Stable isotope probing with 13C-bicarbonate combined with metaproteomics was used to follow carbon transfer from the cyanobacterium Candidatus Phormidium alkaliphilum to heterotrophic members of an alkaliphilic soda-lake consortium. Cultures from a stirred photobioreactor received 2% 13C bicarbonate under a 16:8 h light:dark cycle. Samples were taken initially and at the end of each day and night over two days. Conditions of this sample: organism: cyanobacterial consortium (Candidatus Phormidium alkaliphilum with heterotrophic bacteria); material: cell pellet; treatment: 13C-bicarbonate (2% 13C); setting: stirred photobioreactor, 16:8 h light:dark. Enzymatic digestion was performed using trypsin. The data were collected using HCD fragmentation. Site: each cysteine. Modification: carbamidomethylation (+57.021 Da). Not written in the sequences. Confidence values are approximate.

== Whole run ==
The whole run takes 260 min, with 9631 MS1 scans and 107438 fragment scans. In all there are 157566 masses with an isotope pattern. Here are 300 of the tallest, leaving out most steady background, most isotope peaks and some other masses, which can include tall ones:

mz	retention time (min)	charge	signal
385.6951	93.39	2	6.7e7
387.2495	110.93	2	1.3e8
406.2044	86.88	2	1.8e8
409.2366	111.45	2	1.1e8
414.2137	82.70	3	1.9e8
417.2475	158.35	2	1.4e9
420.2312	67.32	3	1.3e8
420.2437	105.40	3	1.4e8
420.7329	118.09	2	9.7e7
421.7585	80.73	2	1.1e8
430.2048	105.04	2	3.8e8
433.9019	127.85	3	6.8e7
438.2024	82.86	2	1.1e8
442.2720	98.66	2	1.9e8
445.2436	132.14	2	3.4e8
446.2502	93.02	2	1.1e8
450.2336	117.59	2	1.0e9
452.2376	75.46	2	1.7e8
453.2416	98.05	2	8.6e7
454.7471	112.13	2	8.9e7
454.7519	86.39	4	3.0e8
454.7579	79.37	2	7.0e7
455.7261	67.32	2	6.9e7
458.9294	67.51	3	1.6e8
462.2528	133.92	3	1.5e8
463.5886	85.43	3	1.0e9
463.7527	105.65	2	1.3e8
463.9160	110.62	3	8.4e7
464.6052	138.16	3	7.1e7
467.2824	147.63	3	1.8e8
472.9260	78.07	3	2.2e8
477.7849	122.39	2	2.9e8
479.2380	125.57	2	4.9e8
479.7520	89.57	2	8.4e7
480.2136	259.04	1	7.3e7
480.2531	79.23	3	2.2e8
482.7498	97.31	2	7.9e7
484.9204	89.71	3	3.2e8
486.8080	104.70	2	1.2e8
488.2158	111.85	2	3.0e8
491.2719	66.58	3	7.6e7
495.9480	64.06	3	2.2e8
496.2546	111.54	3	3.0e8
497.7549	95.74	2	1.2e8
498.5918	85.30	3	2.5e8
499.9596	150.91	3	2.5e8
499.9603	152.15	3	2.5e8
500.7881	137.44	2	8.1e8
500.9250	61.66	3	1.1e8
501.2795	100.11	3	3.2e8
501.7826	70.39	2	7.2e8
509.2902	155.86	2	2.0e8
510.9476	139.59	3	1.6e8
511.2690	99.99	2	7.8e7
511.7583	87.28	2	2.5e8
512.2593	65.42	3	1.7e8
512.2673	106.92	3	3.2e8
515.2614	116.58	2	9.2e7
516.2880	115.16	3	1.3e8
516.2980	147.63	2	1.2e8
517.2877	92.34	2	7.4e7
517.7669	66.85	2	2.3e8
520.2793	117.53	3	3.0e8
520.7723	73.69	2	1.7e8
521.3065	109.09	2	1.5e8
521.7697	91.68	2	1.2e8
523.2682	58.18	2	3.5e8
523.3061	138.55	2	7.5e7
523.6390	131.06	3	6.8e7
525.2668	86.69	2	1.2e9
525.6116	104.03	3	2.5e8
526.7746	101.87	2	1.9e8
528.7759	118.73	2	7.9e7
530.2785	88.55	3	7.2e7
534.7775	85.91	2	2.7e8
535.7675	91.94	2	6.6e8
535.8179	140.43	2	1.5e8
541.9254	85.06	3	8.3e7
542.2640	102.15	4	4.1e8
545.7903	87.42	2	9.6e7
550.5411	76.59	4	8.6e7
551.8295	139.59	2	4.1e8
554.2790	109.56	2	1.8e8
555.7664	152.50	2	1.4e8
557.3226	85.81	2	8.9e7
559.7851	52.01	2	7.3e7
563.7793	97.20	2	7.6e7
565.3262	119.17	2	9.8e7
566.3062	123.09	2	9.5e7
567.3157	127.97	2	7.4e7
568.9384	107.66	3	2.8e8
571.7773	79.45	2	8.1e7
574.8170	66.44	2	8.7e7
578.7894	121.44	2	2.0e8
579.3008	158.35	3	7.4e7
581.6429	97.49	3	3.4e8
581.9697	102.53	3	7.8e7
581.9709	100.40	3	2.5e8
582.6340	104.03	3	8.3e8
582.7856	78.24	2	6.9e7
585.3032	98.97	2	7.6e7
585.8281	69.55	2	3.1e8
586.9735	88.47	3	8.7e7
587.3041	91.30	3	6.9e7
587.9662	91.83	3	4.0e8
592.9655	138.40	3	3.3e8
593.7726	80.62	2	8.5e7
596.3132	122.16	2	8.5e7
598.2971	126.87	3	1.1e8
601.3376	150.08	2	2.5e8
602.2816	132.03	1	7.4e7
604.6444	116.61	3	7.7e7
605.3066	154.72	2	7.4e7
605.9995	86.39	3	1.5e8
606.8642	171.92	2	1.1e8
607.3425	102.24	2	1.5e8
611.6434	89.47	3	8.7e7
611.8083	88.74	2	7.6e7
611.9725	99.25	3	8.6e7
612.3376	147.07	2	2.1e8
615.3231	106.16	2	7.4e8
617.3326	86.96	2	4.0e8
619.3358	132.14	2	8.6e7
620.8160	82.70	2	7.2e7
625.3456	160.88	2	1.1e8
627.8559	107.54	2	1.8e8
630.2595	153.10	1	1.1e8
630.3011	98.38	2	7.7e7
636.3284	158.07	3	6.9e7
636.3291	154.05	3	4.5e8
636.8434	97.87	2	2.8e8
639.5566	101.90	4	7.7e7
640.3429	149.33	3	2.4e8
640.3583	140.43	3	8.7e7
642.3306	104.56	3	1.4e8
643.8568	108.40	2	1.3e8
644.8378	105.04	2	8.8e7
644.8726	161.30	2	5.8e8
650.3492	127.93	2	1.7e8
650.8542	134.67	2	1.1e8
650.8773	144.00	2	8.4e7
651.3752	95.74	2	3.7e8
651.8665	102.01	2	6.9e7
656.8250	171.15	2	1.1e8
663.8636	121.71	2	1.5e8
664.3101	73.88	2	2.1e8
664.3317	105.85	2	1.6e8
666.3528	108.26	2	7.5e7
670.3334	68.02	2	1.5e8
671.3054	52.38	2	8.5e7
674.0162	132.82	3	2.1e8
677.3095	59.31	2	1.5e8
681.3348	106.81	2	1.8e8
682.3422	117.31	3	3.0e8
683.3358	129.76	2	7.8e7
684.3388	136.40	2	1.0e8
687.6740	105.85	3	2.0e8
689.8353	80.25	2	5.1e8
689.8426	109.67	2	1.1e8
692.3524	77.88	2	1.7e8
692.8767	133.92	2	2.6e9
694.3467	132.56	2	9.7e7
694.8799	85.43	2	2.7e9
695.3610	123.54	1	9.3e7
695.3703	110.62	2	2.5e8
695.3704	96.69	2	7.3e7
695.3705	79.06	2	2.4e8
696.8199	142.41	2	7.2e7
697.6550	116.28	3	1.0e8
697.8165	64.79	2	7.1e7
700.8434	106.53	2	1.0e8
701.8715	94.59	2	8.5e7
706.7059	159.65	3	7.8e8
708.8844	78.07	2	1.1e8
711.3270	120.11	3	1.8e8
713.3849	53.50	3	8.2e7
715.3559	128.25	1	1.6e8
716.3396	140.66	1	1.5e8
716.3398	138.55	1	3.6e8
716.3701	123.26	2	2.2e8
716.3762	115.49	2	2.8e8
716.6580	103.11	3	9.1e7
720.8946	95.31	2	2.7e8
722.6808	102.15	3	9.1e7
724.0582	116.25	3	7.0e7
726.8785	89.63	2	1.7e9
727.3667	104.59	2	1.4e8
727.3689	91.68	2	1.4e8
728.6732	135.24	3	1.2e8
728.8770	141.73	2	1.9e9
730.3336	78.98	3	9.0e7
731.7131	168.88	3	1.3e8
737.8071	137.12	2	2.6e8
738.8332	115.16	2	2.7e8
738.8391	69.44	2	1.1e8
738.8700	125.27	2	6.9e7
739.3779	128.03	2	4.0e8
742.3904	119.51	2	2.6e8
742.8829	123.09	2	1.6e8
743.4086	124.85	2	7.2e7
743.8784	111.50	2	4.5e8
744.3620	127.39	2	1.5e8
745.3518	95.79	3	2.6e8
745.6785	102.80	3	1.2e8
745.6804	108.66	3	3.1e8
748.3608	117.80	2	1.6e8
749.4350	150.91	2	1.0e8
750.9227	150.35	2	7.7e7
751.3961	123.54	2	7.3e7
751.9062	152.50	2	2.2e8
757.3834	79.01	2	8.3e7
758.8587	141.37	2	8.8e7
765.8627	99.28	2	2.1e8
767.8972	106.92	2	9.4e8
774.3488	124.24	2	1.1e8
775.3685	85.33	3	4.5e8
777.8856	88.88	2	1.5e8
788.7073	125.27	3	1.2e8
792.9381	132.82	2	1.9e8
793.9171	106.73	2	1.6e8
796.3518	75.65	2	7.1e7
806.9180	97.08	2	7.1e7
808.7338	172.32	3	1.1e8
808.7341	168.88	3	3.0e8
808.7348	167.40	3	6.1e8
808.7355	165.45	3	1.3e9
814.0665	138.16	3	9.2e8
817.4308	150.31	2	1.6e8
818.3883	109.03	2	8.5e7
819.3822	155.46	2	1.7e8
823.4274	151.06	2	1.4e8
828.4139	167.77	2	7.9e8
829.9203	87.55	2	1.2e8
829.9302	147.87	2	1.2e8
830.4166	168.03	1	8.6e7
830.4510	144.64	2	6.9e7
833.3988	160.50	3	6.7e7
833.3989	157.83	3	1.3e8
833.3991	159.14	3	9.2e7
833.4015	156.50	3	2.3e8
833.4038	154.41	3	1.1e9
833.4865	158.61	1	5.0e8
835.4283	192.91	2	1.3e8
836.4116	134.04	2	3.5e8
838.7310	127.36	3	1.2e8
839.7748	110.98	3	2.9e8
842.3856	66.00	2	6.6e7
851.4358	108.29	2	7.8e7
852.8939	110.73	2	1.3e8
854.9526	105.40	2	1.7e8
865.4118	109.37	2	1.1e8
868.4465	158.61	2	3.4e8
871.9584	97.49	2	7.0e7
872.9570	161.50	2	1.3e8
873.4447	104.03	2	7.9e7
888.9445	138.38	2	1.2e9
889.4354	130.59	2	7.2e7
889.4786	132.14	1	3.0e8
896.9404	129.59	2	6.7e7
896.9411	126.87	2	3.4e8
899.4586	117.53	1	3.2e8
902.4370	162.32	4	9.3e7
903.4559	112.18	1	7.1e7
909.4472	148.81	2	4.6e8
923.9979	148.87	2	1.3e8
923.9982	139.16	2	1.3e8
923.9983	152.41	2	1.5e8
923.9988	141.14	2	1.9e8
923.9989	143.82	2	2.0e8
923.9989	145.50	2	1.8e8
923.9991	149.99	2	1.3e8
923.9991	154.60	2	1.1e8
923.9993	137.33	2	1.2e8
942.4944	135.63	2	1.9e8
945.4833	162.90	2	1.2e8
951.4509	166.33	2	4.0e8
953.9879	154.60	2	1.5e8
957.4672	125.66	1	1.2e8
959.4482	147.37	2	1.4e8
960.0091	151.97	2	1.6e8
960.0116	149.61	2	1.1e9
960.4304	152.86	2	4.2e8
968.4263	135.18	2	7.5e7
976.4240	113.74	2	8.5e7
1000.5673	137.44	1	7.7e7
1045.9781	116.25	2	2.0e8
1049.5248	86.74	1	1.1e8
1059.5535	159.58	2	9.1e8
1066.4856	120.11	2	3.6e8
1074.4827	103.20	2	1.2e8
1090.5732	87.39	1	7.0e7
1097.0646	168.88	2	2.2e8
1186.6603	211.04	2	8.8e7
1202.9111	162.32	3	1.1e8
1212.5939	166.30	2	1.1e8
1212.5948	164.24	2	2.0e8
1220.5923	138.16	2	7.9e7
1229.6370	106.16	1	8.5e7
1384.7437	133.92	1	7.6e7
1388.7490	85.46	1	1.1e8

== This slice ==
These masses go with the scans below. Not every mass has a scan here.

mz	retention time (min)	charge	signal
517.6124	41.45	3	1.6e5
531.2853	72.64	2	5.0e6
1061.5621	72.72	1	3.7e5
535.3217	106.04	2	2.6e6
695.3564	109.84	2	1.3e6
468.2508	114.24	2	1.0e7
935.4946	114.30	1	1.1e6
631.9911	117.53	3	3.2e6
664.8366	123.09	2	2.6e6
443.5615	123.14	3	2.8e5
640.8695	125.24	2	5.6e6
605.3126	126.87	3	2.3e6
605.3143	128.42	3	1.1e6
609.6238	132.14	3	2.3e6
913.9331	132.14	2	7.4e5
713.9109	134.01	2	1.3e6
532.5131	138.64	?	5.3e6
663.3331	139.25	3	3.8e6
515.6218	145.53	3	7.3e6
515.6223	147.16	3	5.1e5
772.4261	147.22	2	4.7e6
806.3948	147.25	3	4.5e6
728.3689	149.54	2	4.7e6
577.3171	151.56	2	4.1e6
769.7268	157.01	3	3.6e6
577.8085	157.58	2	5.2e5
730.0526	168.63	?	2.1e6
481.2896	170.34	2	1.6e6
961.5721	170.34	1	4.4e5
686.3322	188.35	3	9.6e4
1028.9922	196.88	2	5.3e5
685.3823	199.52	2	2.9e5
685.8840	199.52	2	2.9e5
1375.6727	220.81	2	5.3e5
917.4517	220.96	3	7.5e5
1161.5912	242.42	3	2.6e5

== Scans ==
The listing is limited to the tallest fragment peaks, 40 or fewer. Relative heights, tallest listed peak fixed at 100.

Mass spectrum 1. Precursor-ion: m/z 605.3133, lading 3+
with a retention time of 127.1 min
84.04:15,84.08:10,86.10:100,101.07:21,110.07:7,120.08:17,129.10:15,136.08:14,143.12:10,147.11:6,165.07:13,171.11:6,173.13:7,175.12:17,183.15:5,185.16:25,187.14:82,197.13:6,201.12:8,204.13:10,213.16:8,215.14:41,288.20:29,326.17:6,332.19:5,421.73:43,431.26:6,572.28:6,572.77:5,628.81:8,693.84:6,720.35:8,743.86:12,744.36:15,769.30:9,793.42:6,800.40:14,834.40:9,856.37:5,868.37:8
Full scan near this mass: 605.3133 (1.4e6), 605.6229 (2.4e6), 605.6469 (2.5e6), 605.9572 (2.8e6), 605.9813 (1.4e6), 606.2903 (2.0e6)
Fragment annotation:
175.12  y1 +R
288.20  y2 +L
421.73  y7(2+)
572.28  y10(2+) +GED
628.81  y11(2+) +L
743.86  y13(2+) +TE
800.40  y14(2+) +L
215.14  b2 +TL
197.13  b2-H2O
187.14  a2
143.12  internal-LG-CO
171.11  internal-LG
84.04  E-H2O immonium
86.10  L/I immonium
744.36  y13(2+)+i
Match: TLLTELGEDPDREGLR (probable, 90%)

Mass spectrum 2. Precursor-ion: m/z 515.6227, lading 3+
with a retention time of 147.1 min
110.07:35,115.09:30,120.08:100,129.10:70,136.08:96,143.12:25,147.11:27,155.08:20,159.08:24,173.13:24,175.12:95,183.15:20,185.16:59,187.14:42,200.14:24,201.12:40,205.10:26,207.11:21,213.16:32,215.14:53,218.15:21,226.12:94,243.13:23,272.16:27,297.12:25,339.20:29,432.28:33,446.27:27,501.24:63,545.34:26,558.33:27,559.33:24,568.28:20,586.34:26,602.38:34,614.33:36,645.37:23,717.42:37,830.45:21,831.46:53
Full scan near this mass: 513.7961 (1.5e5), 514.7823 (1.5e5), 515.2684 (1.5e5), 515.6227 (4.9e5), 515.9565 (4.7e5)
Fragment annotation:
147.11  y1 +K
218.15  y2 +A
432.28  y4 +TI
602.38  y6 +GI
717.42  y7 +D
831.46  y8 +N
586.34  y11(2+) +QIV
205.10  b2 +FG
501.24  b5 +APQ
614.33  b6 +I
129.10  y1-H2O
200.14  y2-H2O
201.12  y2-NH3
226.12  internal-GAP
272.16  internal-GIT
339.20  internal-PQI
120.08  F immonium
Match: FGAPQIVNDGITIAK with an M+1 precursor (confident, 99%)

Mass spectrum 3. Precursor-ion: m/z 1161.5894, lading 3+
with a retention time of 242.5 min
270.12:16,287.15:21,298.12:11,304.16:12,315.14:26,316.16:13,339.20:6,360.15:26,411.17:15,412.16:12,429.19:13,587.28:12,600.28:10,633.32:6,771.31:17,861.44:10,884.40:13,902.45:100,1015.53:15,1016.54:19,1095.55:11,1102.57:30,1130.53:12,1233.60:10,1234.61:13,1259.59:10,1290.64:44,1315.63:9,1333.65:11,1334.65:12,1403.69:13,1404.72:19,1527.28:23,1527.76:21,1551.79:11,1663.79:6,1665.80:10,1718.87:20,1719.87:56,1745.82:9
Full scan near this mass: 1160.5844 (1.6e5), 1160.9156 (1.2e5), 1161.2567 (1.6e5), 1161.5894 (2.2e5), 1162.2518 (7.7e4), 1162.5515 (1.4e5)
Fragment annotation:
304.16  y2 +ER
633.32  y5 +SIE
902.45  y8 +PAT
1015.53  y9 +L
1102.57  y10 +S
1233.60  y11 +M
1290.64  y12 +G
1403.69  y13 +L
1718.87  y16 +PAF
315.14  b2 +QW
429.19  b3 +N
1095.55  b18(2+)
298.12  b2-NH3
411.17  b3-H2O
412.16  b3-NH3
771.31  b6-NH3
884.40  b7-NH3
1130.53  b9-NH3
1259.59  b10-NH3
287.15  a2
360.15  internal-PFD
1234.61  y11+i
1719.87  y16+i
Match: QWNPFDLFVEEDKLPAFLGMSLPATSIEER with an M+3 precursor (probable, 90%)

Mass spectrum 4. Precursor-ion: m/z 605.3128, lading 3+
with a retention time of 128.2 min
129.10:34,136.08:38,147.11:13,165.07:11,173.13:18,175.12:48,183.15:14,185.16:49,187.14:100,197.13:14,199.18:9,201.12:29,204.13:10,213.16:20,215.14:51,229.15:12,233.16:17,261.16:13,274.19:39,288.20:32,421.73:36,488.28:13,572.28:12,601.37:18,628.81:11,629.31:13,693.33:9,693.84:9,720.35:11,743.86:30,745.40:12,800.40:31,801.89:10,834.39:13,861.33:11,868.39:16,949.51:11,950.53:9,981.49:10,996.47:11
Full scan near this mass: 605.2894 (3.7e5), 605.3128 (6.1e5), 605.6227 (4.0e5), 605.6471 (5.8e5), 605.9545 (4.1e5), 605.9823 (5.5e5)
Same precursor as scan 1. The peaks in common include that scan's b2, y1, y2, y7(2+), y10(2+), y11(2+), y13(2+) and y14(2+).
Fragment annotation:
175.12  y1 +R
288.20  y2 +L
421.73  y7(2+)
572.28  y10(2+) +GED
628.81  y11(2+) +L
693.33  y12(2+) +E
743.86  y13(2+) +T
800.40  y14(2+) +L
215.14  b2 +TL
197.13  b2-H2O
187.14  a2
629.31  y11(2+)+i
693.84  y12(2+)+i
Match: TLLTELGEDPDREGLR (confident, 99%)

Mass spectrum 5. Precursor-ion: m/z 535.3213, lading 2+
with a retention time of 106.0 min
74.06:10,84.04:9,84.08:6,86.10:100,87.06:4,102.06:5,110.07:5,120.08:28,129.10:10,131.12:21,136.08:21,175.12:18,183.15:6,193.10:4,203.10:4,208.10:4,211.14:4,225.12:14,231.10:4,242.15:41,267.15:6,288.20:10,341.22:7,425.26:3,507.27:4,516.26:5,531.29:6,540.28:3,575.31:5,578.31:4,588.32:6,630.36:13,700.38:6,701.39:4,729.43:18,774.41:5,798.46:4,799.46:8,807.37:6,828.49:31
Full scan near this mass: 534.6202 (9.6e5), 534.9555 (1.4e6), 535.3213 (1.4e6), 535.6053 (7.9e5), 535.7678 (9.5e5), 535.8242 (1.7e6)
Fragment annotation:
175.12  y1 +R
288.20  y2 +L
531.29  y4 +NE
630.36  y5 +V
729.43  y6 +V
828.49  y7 +V
242.15  b2 +IQ
341.22  b3 +V
225.12  b2-NH3
84.04  E-H2O immonium
86.10  L/I immonium
87.06  N immonium
102.06  E immonium
Match: IQVVVNELR (confident, 99%)
Probably mixed in: LPTNNYTPIYHLR, charge 3, m/z 534.62; its peaks: b2 211.14, y3 425.26, b5 540.28, y4 588.32, y6 798.46

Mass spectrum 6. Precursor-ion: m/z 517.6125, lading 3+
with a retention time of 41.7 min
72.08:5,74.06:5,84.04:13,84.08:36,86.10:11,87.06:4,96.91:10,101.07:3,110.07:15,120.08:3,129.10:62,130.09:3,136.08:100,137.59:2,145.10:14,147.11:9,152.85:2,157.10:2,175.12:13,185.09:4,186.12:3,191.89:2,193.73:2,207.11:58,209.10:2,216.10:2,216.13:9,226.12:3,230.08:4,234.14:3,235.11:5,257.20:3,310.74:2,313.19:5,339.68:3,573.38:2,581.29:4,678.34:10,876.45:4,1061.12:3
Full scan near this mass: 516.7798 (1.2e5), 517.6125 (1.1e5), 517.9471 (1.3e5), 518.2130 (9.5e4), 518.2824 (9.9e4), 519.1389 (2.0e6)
Fragment annotation:
147.11  y1 +K
74.06  y1(2+)
234.14  y2 +S
581.29  y5 +PSY
678.34  y6 +P
339.68  y6(2+)
876.45  y8 +PT
235.11  b2 +AY
129.10  y1-H2O
130.09  y1-NH3
216.13  y2-H2O
207.11  a2
157.10  internal-PS-CO
185.09  internal-PS
257.20  internal-KK
313.19  internal-PSK
84.08  K-NH3 immonium
136.08  Y immonium
Match: AYPSKKPTPPSYSK (probable, 85%); something else (unlikely, 15%)

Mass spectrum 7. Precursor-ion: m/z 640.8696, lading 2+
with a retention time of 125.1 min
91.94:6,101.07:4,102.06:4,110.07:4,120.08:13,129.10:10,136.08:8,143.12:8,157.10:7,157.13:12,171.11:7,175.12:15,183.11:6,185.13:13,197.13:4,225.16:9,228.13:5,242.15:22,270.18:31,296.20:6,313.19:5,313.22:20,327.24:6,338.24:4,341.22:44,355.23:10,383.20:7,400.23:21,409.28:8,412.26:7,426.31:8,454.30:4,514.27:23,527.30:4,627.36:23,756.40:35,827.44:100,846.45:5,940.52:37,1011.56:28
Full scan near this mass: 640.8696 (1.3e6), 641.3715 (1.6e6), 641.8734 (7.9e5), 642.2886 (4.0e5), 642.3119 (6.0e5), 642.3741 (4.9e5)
Fragment annotation:
175.12  y1 +R
400.23  y3 +PQ
514.27  y4 +N
627.36  y5 +I
756.40  y6 +E
827.44  y7 +A
940.52  y8 +I
1011.56  y9 +A
157.10  b2 +VG
270.18  b3 +I
341.22  b4 +A
454.30  b5 +I
383.20  y3-NH3
129.10  a2
313.22  a4
143.12  internal-GI-CO
157.13  internal-IA-CO
171.11  internal-GI
185.13  internal-IA
228.13  internal-IN
242.15  internal-GIA
355.23  internal-GIAI
101.07  Q immonium
102.06  E immonium
Match: VGIAIAEINPQR (confident, 99%)

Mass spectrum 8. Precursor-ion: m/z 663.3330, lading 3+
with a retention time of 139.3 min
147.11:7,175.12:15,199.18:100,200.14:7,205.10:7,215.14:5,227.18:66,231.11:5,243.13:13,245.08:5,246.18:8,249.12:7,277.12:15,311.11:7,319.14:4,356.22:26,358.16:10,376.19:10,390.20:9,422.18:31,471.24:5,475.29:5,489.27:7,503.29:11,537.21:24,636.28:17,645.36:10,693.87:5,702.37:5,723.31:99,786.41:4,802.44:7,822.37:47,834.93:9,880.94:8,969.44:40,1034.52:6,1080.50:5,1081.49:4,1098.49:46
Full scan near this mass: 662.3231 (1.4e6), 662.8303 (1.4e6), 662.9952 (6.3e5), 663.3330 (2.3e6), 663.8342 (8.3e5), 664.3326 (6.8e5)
Fragment annotation:
147.11  y1 +K
246.18  y2 +V
786.41  y13(2+)
834.93  y14(2+) +P
205.10  b2 +FG
319.14  b3 +N
Match: FGNPWEIARPEDTVEVK with an M+1 precursor (likely, 65%); FGN[+0.9840]PWEIARPEDTVEVK (unlikely, 5%); something else (unlikely, 30%)

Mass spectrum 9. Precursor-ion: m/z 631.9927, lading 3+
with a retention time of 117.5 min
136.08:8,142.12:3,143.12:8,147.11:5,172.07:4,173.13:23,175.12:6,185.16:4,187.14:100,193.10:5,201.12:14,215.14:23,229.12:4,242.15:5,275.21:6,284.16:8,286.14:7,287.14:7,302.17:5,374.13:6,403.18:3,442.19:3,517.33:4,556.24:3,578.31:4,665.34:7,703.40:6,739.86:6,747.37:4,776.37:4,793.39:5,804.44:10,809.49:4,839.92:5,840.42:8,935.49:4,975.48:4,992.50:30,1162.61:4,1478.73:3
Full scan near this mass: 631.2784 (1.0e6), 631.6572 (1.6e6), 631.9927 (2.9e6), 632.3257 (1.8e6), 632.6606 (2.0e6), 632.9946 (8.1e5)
Fragment annotation:
147.11  y1 +K
275.21  y2 +K
739.86  y14(2+)
839.92  y16(2+) +SI
215.14  b2 +TL
302.17  b3 +S
284.16  b3-H2O
187.14  a2
172.07  internal-NG
173.13  internal-LS-CO
201.12  internal-LS
229.12  internal-EV
840.42  y16(2+)+i
Match: TLSITDNGIGMTADEVKK with an M+1 precursor (probable, 90%)

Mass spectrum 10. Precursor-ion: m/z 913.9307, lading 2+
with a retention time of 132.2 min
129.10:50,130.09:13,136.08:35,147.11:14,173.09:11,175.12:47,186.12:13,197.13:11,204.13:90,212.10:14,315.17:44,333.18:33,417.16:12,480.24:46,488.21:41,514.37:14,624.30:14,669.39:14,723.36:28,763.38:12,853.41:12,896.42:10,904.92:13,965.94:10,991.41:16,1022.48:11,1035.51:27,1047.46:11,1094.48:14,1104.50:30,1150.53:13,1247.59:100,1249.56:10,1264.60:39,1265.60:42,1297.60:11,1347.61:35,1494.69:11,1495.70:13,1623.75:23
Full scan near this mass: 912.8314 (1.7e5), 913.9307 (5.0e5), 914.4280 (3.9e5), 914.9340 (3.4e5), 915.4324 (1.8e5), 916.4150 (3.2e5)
Fragment annotation:
147.11  y1 +K
204.13  y2 +G
333.18  y3 +E
480.24  y4 +F
723.36  y7 +SGV
488.21  b4
991.41  b8
1104.50  b9 +L
1347.61  b12 +SGV
1494.69  b13 +F
129.10  y1-H2O
130.09  y1-NH3
186.12  y2-H2O
315.17  y3-H2O
904.92  precursor-H2O(2+)
1495.70  b13+i
Match: RESDTCEILSGVFEGK (probable, 90%)

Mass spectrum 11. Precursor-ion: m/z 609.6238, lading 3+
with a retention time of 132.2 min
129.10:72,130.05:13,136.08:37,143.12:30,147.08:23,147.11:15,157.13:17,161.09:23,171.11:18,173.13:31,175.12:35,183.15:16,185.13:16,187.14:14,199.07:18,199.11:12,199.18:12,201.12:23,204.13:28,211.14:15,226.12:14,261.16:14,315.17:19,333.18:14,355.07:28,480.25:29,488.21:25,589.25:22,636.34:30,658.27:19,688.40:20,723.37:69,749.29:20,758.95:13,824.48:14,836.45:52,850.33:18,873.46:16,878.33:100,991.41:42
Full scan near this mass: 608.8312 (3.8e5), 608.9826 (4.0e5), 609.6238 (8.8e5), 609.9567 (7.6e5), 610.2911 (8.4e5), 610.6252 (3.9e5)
The same neutral mass as scan 10, in a different charge state and at about the same time. Shared peaks include that scan's b4, b8, y1, y2, y3, y4 and y7.
Fragment annotation:
147.11  y1 +K
204.13  y2 +G
333.18  y3 +E
480.25  y4 +F
636.34  y6 +GV
723.37  y7 +S
836.45  y8 +L
488.21  b4
589.25  b5 +T
749.29  b6 +C
878.33  b7 +E
991.41  b8 +I
129.10  y1-H2O
315.17  y3-H2O
173.13  internal-LS-CO
201.12  internal-LS
Match: RESDTCEILSGVFEGK (confident, 99%)

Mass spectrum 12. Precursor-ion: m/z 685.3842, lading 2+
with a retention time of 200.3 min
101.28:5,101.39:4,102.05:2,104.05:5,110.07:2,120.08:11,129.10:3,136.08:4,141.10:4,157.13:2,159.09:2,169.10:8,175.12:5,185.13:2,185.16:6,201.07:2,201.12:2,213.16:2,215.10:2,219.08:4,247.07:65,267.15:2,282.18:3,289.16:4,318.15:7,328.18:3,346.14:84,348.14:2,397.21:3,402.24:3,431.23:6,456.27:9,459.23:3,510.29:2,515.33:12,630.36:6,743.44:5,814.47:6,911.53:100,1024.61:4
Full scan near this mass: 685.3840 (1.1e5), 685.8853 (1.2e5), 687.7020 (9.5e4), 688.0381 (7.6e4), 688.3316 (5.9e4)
Fragment annotation:
175.12  y1 +R
289.16  y3 +GG
402.24  y4 +L
515.33  y5 +L
630.36  y6 +D
743.44  y7 +I
814.47  y8 +A
911.53  y9 +P
456.27  y9(2+)
1024.61  y10 +I
247.07  b2 +MD
346.14  b3 +V
459.23  b4 +I
219.08  a2
318.15  a3
431.23  a4
141.10  internal-PA-CO
157.13  internal-AI-CO
169.10  internal-PA
185.13  internal-AI
185.16  internal-VI-CO
213.16  internal-VI
215.10  internal-DV
282.18  internal-IPA
328.18  internal-DVI
397.21  internal-PAID
510.29  internal-PAIDL
104.05  M immonium
Match: MDVIPAIDLLGGR (probable, 90%)

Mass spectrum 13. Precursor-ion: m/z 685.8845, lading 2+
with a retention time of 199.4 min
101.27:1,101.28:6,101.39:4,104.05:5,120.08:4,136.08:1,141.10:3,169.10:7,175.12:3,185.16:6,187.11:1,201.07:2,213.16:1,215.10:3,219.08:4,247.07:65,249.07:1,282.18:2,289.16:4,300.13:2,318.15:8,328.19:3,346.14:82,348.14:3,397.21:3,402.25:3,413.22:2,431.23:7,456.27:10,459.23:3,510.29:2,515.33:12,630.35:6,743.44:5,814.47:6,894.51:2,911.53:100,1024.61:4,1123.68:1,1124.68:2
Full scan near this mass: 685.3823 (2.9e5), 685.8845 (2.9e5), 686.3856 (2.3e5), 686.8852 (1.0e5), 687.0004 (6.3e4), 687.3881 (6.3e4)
Fragment annotation:
175.12  y1 +R
289.16  y3 +GG
402.25  y4 +L
515.33  y5 +L
630.35  y6 +D
743.44  y7 +I
814.47  y8 +A
911.53  y9 +P
456.27  y9(2+)
1024.61  y10 +I
1123.68  y11 +V
247.07  b2 +MD
346.14  b3 +V
459.23  b4 +I
894.51  y9-NH3
219.08  a2
318.15  a3
431.23  a4
141.10  internal-PA-CO
169.10  internal-PA
185.16  internal-VI-CO
187.11  internal-DV-CO
213.16  internal-VI
215.10  internal-DV
282.18  internal-IPA
328.19  internal-DVI
397.21  internal-PAID
510.29  internal-PAIDL
104.05  M immonium
1124.68  y11+i
Match: MDVIPAIDLLGGR with an M+1 precursor (confident, 99%)

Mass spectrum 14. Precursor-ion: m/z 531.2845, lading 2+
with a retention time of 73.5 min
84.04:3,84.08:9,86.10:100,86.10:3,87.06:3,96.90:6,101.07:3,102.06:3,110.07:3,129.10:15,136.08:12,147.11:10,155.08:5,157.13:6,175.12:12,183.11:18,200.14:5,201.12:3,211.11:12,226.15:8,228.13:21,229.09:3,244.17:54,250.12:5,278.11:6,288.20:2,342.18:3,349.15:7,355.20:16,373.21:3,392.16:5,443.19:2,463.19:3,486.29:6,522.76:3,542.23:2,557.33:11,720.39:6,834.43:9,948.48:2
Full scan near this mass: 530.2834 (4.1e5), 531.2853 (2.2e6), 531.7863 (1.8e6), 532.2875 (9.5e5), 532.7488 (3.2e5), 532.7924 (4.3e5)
Fragment annotation:
147.11  y1 +K
244.17  y2 +P
373.21  y3 +E
486.29  y4 +I
557.33  y5 +A
720.39  y6 +Y
834.43  y7 +N
948.48  y8 +N
228.13  b2 +LN
342.18  b3 +N
129.10  y1-H2O
226.15  y2-H2O
355.20  y3-H2O
211.11  b2-NH3
200.14  a2
229.09  internal-NN
250.12  internal-NY-CO
278.11  internal-NY
349.15  internal-NYA
392.16  internal-NNY
84.04  E-H2O immonium
84.08  K-NH3 immonium
86.10  L/I immonium
87.06  N immonium
102.06  E immonium
136.08  Y immonium
Match: LNNYAIEPK (confident, 99%)

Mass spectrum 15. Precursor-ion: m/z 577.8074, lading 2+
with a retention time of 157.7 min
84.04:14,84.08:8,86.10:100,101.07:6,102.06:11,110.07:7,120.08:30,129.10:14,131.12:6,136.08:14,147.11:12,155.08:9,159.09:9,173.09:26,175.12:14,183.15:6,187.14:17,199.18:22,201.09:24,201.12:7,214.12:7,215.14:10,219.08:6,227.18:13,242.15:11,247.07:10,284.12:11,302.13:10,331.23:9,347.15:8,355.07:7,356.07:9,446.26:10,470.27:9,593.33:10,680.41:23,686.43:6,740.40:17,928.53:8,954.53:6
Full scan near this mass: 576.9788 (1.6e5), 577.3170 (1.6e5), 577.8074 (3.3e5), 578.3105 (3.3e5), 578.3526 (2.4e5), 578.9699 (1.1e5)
Fragment annotation:
147.11  y1 +K
331.23  y3 +AL
446.26  y4 +N[+0.9840]
593.33  y5 +F
740.40  y6 +F
954.53  y8 +TL
201.09  b2 +AE
302.13  b3 +T
129.10  y1-H2O
284.12  b3-H2O
173.09  a2
187.14  internal-TL-CO
215.14  internal-TL
84.04  E-H2O immonium
84.08  K-NH3 immonium
86.10  L/I immonium
102.06  E immonium
120.08  F immonium
Match: AETLFFN[+0.9840]ALK (confident, 99%)

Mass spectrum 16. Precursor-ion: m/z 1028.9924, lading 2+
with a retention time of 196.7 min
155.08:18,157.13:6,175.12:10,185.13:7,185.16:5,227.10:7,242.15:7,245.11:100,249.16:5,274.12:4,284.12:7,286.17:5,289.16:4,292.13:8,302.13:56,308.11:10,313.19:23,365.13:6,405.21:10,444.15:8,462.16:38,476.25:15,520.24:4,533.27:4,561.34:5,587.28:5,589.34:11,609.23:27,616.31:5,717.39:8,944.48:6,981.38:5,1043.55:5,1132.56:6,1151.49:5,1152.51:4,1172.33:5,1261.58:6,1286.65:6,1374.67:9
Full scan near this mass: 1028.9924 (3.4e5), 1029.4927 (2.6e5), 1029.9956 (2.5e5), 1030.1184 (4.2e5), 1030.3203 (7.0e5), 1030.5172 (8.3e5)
Fragment annotation:
944.48  y8
1132.56  y10 +ST
1261.58  y11 +E
1374.67  y12 +I
292.13  b3 +YGA
245.11  y2-NH3
274.12  b3-H2O
1152.51  b11-H2O
Match: YGAEYVIESTGLFTTYDK (probable, 90%)

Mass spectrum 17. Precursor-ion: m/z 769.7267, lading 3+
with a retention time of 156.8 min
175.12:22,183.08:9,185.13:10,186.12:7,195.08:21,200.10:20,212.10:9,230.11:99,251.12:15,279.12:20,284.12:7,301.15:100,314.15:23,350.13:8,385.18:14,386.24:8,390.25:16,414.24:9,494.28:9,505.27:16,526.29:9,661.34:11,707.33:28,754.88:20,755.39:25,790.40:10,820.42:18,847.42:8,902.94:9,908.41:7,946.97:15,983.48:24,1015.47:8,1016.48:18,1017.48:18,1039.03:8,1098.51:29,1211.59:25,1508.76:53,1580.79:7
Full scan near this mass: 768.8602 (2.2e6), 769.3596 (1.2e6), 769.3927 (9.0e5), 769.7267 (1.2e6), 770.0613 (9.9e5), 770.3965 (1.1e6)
Fragment annotation:
175.12  y1 +R
390.25  y3 +SK
505.27  y4 +D
707.33  y6 +SD
820.42  y7 +L
983.48  y8 +Y
1098.51  y9 +D
1211.59  y10 +L
1508.76  y13 +PSI
754.88  y13(2+)
790.40  y14(2+) +A
847.42  y15(2+) +N
946.97  y17(2+) +AQ
1039.03  y19(2+) +AI
230.11  b2 +TQ
301.15  b3 +A
414.24  b4 +I
902.94  y16-NH3(2+)
212.10  b2-H2O
284.12  b3-NH3
386.24  a4
185.13  internal-AI
200.10  internal-QA
314.15  internal-AQN
385.18  internal-AQNA
526.29  internal-PSILD
755.39  y13(2+)+i
Match: TQAIAQNAPSILDYLSDDSKR with an M+1 precursor (confident, 99%)

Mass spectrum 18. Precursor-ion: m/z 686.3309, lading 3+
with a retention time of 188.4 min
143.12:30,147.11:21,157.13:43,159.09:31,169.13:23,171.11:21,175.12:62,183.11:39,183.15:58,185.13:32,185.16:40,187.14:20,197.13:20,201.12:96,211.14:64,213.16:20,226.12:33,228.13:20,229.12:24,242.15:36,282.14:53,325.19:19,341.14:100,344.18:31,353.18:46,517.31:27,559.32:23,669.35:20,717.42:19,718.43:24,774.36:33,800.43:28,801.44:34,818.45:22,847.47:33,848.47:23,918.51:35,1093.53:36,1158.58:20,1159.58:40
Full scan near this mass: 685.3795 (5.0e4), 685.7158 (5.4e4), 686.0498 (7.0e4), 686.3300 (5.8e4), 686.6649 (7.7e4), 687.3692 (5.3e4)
Fragment annotation:
147.11  y1 +K
774.36  y6
Match: YGAEYVIESTGLFTTYDK (possible, 60%); something else (possible, 40%)

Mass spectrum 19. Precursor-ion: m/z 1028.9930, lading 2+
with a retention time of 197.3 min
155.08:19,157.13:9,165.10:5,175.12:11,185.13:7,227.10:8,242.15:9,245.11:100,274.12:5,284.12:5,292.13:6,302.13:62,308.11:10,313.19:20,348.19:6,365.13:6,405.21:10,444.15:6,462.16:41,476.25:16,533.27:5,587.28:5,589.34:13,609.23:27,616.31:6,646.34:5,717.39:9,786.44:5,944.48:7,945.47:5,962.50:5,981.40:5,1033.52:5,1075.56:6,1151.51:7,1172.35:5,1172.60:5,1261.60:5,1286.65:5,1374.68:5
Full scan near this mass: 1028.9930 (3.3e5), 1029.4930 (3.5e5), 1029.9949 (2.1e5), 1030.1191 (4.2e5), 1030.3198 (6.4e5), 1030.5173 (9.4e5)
The same precursor as scan 16. The peaks in common include that scan's b3, y8, y11 and y12.
Fragment annotation:
944.48  y8
1261.60  y11 +EST
1374.68  y12 +I
292.13  b3 +YGA
245.11  y2-NH3
274.12  b3-H2O
Match: YGAEYVIESTGLFTTYDK (possible, 60%); something else (possible, 40%)

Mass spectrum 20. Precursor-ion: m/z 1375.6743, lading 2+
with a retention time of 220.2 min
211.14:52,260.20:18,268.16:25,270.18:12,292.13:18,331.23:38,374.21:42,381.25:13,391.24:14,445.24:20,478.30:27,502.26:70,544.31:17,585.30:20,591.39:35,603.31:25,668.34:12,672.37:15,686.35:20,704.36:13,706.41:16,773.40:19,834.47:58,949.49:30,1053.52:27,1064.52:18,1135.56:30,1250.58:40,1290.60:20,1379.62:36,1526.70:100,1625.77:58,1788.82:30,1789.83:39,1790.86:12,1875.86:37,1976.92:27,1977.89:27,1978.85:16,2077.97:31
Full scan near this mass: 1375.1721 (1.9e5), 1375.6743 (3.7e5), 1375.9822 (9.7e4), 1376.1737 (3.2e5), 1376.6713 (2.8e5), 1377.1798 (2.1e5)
Fragment annotation:
260.20  y2 +LK
331.23  y3 +A
478.30  y4 +F
591.39  y5 +L
706.41  y6 +D
834.47  y8 +GA
949.49  y9 +D
1064.52  y10 +D
1135.56  y11 +A
1250.58  y12 +D
1379.62  y13 +E
1526.70  y14 +F
1625.77  y15 +V
1788.82  y16 +Y
1875.86  y17 +S
1976.92  y18 +T
2077.97  y19 +T
268.16  b3 +AVP
381.25  b4 +I
544.31  b5 +Y
672.37  b6 +Q
211.14  internal-PI
292.13  internal-YQ
374.21  internal-PIY
502.26  internal-PIYQ
603.31  internal-PIYQT
704.36  internal-PIYQTT
1789.83  y16+i
Match: AVPIYQTTSYVFEDADDGADLFALK with an M+1 precursor (confident, 99%)

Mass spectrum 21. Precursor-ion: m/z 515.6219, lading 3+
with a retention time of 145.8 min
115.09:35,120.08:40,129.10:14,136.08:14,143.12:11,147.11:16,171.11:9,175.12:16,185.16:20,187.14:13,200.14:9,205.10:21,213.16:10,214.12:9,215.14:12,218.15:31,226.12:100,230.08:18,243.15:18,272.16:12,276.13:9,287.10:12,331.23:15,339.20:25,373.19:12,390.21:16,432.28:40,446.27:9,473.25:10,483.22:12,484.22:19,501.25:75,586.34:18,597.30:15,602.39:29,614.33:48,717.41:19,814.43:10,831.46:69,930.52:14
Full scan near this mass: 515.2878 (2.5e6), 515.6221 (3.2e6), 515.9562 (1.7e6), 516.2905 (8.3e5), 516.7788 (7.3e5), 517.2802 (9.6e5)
Fragment annotation:
147.11  y1 +K
218.15  y2 +A
331.23  y3 +I
432.28  y4 +T
602.39  y6 +GI
717.41  y7 +D
831.46  y8 +N
930.52  y9 +V
586.34  y11(2+) +QI
205.10  b2 +FG
276.13  b3 +A
373.19  b4 +P
501.25  b5 +Q
614.33  b6 +I
129.10  y1-H2O
200.14  y2-H2O
814.43  y8-NH3
484.22  b5-NH3
597.30  b6-NH3
473.25  a5
143.12  internal-GI-CO
171.11  internal-GI
185.16  internal-IV-CO
187.14  internal-IT-CO
213.16  internal-IV
214.12  internal-VN
215.14  internal-IT
226.12  internal-PQ
230.08  internal-ND
272.16  internal-GIT
287.10  internal-NDG
339.20  internal-PQI
120.08  F immonium
Match: FGAPQIVNDGITIAK with an M+1 precursor (confident, 99%)

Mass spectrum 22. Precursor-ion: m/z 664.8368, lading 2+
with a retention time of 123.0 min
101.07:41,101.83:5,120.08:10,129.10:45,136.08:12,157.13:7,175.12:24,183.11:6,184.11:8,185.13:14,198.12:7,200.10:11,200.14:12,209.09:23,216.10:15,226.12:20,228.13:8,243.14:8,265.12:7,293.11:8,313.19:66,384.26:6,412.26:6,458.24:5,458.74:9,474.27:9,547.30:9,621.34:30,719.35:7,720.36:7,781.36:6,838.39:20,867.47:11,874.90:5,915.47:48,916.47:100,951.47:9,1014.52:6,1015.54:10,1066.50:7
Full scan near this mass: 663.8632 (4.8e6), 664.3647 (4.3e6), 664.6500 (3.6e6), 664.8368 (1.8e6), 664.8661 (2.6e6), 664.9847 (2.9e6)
Fragment annotation:
175.12  y1 +R
621.34  y5
867.47  y7 +FV
216.10  b2 +TN
120.08  F immonium
136.08  Y immonium
Match: TNVM[+15.9949]FVPYVSR (confident, 99%)

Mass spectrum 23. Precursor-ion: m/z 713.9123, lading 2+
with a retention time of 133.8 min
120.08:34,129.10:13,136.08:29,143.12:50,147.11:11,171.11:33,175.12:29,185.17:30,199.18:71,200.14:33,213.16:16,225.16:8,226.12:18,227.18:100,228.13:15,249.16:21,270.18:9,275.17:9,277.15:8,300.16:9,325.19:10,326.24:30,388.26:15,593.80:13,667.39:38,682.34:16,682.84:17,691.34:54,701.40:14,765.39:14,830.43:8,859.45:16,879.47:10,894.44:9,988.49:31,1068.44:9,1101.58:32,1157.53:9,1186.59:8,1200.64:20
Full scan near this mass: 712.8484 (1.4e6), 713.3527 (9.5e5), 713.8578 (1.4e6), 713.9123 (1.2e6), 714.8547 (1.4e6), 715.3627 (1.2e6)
Fragment annotation:
147.11  y1 +K
275.17  y2 +Q
388.26  y3 +L
859.45  y7
988.49  y8 +E
1101.58  y9 +I
1200.64  y10 +V
227.18  b2 +IL
326.24  b3 +V
129.10  y1-H2O
199.18  a2
Match: ILVIEDEQVLQK (confident, 99%)

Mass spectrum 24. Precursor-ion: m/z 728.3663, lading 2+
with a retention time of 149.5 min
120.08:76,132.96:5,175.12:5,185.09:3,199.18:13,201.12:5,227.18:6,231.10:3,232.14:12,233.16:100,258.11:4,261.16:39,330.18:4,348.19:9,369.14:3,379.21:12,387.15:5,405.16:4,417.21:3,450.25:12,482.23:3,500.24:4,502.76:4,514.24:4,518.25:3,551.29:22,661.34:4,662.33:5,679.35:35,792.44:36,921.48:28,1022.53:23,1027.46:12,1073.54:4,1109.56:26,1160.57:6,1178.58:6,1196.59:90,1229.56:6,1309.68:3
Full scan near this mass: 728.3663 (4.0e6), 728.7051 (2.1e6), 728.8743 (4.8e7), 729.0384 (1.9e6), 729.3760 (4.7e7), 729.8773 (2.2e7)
Fragment annotation:
175.12  y1 +R
1027.46  y8
514.24  y8(2+)
1229.56  y10 +TT
227.18  b2 +II
199.18  a2
120.08  F immonium
Match: IITTPSGDWFYR (probable, 90%)
Probably mixed in: FLSSTEIQTAFGR, charge 2, m/z 728.87; its peaks: y2 232.14, b2 261.16, b3 348.19, y3 379.21, y4 450.25, y5 551.29, y6 679.35, y7 792.44, y8 921.48, y9 1022.53, y10 1109.56, y11 1196.59, y12 1309.68

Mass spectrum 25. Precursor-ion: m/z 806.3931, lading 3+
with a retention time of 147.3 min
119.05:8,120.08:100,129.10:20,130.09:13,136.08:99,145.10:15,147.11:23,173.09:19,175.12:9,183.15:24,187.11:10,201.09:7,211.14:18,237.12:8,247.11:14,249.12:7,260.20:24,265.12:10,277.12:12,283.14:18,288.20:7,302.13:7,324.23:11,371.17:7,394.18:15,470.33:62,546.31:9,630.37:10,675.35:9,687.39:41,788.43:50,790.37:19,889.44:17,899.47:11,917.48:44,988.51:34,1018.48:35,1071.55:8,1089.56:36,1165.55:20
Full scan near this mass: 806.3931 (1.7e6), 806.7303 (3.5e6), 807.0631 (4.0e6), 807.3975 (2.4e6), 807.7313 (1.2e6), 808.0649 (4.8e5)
Fragment annotation:
147.11  y1 +K
260.20  y2 +I
470.33  y4 +PI
630.37  y5 +C
687.39  y6 +G
788.43  y7 +T
917.48  y8 +E
988.51  y9 +A
1089.56  y10 +T
546.31  b5
675.35  b6 +E
790.37  b7 +D
889.44  b8 +V
1018.48  b9 +E
1165.55  b10 +F
130.09  y1-NH3
899.47  y8-H2O
1071.55  y10-H2O
129.10  a2
145.10  internal-TA-CO
173.09  internal-TA
183.15  internal-PI-CO
201.09  internal-AE
211.14  internal-PI
237.12  internal-YT-CO
247.11  internal-YT-H2O
249.12  internal-FE-CO
265.12  internal-YT
277.12  internal-FE
302.13  internal-TAE
324.23  internal-PII
371.17  internal-CPI
120.08  F immonium
136.08  Y immonium
Match: VGNKFEDVEFYTAETGCPIIK (confident, 99%)

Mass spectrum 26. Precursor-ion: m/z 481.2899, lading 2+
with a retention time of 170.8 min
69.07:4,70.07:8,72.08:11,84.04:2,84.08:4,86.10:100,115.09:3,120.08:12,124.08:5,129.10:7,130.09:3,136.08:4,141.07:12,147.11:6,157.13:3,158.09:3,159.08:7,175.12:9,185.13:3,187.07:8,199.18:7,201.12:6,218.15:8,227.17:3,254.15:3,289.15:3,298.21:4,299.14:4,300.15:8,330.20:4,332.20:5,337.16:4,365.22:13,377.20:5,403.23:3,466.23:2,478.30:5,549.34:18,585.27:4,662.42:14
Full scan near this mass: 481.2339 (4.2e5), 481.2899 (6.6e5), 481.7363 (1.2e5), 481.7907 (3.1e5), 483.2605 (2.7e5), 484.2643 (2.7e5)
Fragment annotation:
147.11  y1 +K
218.15  y2 +A
365.22  y3 +F
478.30  y4 +I
549.34  y5 +A
662.42  y6 +L
187.07  b2 +AD
300.15  b3 +I
129.10  y1-H2O
130.09  y1-NH3
201.12  y2-NH3
159.08  a2
157.13  internal-LA-CO
185.13  internal-LA
199.18  internal-IL-CO
227.17  internal-IL
298.21  internal-ILA
332.20  internal-AIF
403.23  internal-AIFA
84.08  K-NH3 immonium
86.10  L/I immonium
120.08  F immonium
Match: ADILAIFAK (confident, 99%)

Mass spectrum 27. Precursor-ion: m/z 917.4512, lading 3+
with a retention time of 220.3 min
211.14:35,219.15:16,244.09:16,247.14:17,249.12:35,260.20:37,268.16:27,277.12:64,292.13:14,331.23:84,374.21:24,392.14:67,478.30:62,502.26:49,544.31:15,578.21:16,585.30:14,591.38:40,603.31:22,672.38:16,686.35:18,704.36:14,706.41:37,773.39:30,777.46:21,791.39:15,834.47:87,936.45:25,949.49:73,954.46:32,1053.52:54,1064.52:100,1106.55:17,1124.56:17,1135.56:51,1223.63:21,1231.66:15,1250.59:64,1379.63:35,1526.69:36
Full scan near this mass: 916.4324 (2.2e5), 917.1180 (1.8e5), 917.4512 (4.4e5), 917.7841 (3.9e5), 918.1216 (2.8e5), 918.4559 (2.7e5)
Fragment annotation:
260.20  y2 +LK
331.23  y3 +A
478.30  y4 +F
591.38  y5 +L
706.41  y6 +D
834.47  y8 +GA
949.49  y9 +D
1064.52  y10 +D
1135.56  y11 +A
1250.59  y12 +D
1379.63  y13 +E
1526.69  y14 +F
268.16  b3 +AVP
544.31  b5 +IY
672.38  b6 +Q
1124.56  b10
1223.63  b11 +V
1106.55  b10-H2O
211.14  internal-PI
219.15  internal-VF-CO
244.09  internal-DGA
247.14  internal-VF
249.12  internal-FE-CO
277.12  internal-FE
292.13  internal-YQ
374.21  internal-PIY
392.14  internal-FED
502.26  internal-PIYQ
603.31  internal-PIYQT
704.36  internal-PIYQTT
Match: AVPIYQTTSYVFEDADDGADLFALK with an M+1 precursor (confident, 99%)

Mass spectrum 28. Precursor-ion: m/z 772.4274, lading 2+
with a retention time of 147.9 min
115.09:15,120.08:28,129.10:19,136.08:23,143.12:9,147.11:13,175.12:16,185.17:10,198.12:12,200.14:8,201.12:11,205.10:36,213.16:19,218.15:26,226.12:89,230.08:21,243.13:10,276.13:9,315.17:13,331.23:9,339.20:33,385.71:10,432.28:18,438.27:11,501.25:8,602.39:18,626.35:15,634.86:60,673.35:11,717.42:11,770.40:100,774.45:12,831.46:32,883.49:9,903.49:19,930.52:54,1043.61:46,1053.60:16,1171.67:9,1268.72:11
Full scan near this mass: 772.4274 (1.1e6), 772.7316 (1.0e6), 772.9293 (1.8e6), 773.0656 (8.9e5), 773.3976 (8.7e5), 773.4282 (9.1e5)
Fragment annotation:
147.11  y1 +K
218.15  y2 +A
331.23  y3 +I
432.28  y4 +T
602.39  y6 +GI
717.42  y7 +D
831.46  y8 +N
930.52  y9 +V
1043.61  y10 +I
1171.67  y11 +Q
1268.72  y12 +P
634.86  y12(2+)
205.10  b2 +FG
276.13  b3 +A
501.25  b5 +PQ
129.10  y1-H2O
200.14  y2-H2O
201.12  y2-NH3
626.35  y12-NH3(2+)
185.17  internal-IV-CO
198.12  internal-PQ-CO
213.16  internal-IV
226.12  internal-PQ
230.08  internal-ND
339.20  internal-PQI
438.27  internal-PQIV
120.08  F immonium
Match: FGAPQIVNDGITIAK (confident, 99%)

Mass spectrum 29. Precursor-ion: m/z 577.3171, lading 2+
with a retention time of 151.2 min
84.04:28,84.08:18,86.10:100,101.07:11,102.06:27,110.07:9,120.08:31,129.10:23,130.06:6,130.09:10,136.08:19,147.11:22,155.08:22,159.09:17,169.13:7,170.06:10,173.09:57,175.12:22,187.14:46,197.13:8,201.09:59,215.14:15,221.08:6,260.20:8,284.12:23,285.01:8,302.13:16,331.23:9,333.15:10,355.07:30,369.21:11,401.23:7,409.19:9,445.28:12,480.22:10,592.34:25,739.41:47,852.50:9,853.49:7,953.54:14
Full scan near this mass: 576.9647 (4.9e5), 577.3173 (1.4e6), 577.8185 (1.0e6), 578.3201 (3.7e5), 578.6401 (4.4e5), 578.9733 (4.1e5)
Against scan 15, this peptide measures about 0.98 Da lighter. The peaks in common include that scan's b2, b3, y1 and y3. Shifted by that mass: that scan's y4 to 445.28, y5 to 592.34, y6 to 739.41, y8 to 953.54.
Fragment annotation:
147.11  y1 +K
260.20  y2 +L
331.23  y3 +A
445.28  y4 +N
592.34  y5 +F
739.41  y6 +F
852.50  y7 +L
953.54  y8 +T
201.09  b2 +AE
302.13  b3 +T
129.10  y1-H2O
130.09  y1-NH3
284.12  b3-H2O
173.09  a2
187.14  internal-TL-CO
197.13  internal-TL-H2O
215.14  internal-TL
333.15  internal-FNA
409.19  internal-FFN
480.22  internal-FFNA
84.04  E-H2O immonium
84.08  K-NH3 immonium
86.10  L/I immonium
102.06  E immonium
120.08  F immonium
Match: AETLFFNALK (confident, 99%)

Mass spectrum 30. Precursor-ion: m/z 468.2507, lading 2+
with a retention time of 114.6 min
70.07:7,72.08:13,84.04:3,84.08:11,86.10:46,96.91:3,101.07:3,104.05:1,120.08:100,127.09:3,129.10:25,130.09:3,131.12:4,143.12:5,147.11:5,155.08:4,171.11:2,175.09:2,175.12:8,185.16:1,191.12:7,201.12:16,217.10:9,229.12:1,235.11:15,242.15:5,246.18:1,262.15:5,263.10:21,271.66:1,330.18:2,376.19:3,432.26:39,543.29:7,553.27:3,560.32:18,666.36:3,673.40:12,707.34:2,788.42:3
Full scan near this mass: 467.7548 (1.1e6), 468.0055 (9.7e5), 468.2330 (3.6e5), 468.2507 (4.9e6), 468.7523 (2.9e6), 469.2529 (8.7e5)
Fragment annotation:
175.12  y1 +R
262.15  y2 +S
432.26  y4 +GL
560.32  y5 +Q
673.40  y6 +L
788.42  y7 +D
263.10  b2 +FD
376.19  b3 +L
543.29  y5-NH3
271.66  y5-H2O(2+)
235.11  a2
143.12  internal-GL-CO
171.11  internal-GL
201.12  internal-LS
229.12  internal-DL
242.15  internal-LQ
84.04  Q-NH3 immonium
86.10  L/I immonium
101.07  Q immonium
120.08  F immonium
Match: FDLQGLSR (confident, 99%)

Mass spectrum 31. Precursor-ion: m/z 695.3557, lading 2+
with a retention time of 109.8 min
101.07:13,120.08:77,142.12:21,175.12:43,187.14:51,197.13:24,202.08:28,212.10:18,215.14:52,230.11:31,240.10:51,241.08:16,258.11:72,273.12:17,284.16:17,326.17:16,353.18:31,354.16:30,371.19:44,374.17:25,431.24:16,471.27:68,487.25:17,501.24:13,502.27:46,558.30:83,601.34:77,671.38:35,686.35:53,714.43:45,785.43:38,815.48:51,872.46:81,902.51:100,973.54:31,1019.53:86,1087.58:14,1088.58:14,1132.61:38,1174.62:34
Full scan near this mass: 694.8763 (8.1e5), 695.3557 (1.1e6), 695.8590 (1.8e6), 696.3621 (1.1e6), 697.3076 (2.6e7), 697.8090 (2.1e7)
Fragment annotation:
175.12  y1 +R
471.27  y4 +PAQ
558.30  y5 +S
671.38  y6 +L
785.43  y7 +N
872.46  y8 +S
1019.53  y9 +F
1132.61  y10 +I
258.11  b2 +QE
371.19  b3 +I
240.10  b2-H2O
241.08  b2-NH3
353.18  b3-H2O
354.16  b3-NH3
501.24  b4-NH3
101.07  a1
230.11  a2
686.35  precursor-H2O(2+)
202.08  internal-SN
120.08  F immonium
Match: QEIFSNLSPAQR (probable, 90%)
Probably mixed in: ITSNASTIVANAAR, charge 2, m/z 694.88; its peaks: b2 215.14, y4 431.24, b5 487.25, y5 502.27, y6 601.34, y7 714.43, y9 902.51, y10 973.54, y11 1087.58, y12 1174.62

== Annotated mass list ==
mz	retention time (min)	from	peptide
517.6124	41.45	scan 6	AYPSKKPTPPSYSK
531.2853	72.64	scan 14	LNNYAIEPK
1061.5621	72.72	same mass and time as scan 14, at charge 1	LNNYAIEPK
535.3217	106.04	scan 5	IQVVVNELR
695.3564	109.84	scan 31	QEIFSNLSPAQR
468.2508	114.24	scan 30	FDLQGLSR
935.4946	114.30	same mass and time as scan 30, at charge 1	FDLQGLSR
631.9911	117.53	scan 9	TLSITDNGIGMTADEVKK with an M+1 precursor
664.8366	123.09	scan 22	TNVM[+15.9949]FVPYVSR
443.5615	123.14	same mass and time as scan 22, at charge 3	TNVM[+15.9949]FVPYVSR
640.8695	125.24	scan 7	VGIAIAEINPQR
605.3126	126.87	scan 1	TLLTELGEDPDREGLR
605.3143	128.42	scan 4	TLLTELGEDPDREGLR
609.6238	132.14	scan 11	RESDTCEILSGVFEGK
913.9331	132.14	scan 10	RESDTCEILSGVFEGK
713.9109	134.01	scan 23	ILVIEDEQVLQK
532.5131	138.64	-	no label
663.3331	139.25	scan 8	FGNPWEIARPEDTVEVK with an M+1 precursor (uncertain)
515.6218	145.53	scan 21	FGAPQIVNDGITIAK with an M+1 precursor
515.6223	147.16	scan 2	FGAPQIVNDGITIAK with an M+1 precursor
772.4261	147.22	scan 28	FGAPQIVNDGITIAK
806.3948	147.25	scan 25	VGNKFEDVEFYTAETGCPIIK
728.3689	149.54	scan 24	IITTPSGDWFYR
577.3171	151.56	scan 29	AETLFFNALK
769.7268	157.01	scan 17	TQAIAQNAPSILDYLSDDSKR with an M+1 precursor
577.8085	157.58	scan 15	AETLFFN[+0.9840]ALK
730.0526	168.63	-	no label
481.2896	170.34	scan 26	ADILAIFAK
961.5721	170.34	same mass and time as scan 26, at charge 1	ADILAIFAK
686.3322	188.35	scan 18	YGAEYVIESTGLFTTYDK (uncertain)
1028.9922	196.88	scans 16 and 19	YGAEYVIESTGLFTTYDK
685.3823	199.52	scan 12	MDVIPAIDLLGGR
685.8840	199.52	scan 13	MDVIPAIDLLGGR with an M+1 precursor
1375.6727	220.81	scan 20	AVPIYQTTSYVFEDADDGADLFALK with an M+1 precursor
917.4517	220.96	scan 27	AVPIYQTTSYVFEDADDGADLFALK with an M+1 precursor
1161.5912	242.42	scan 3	QWNPFDLFVEEDKLPAFLGMSLPATSIEER with an M+3 precursor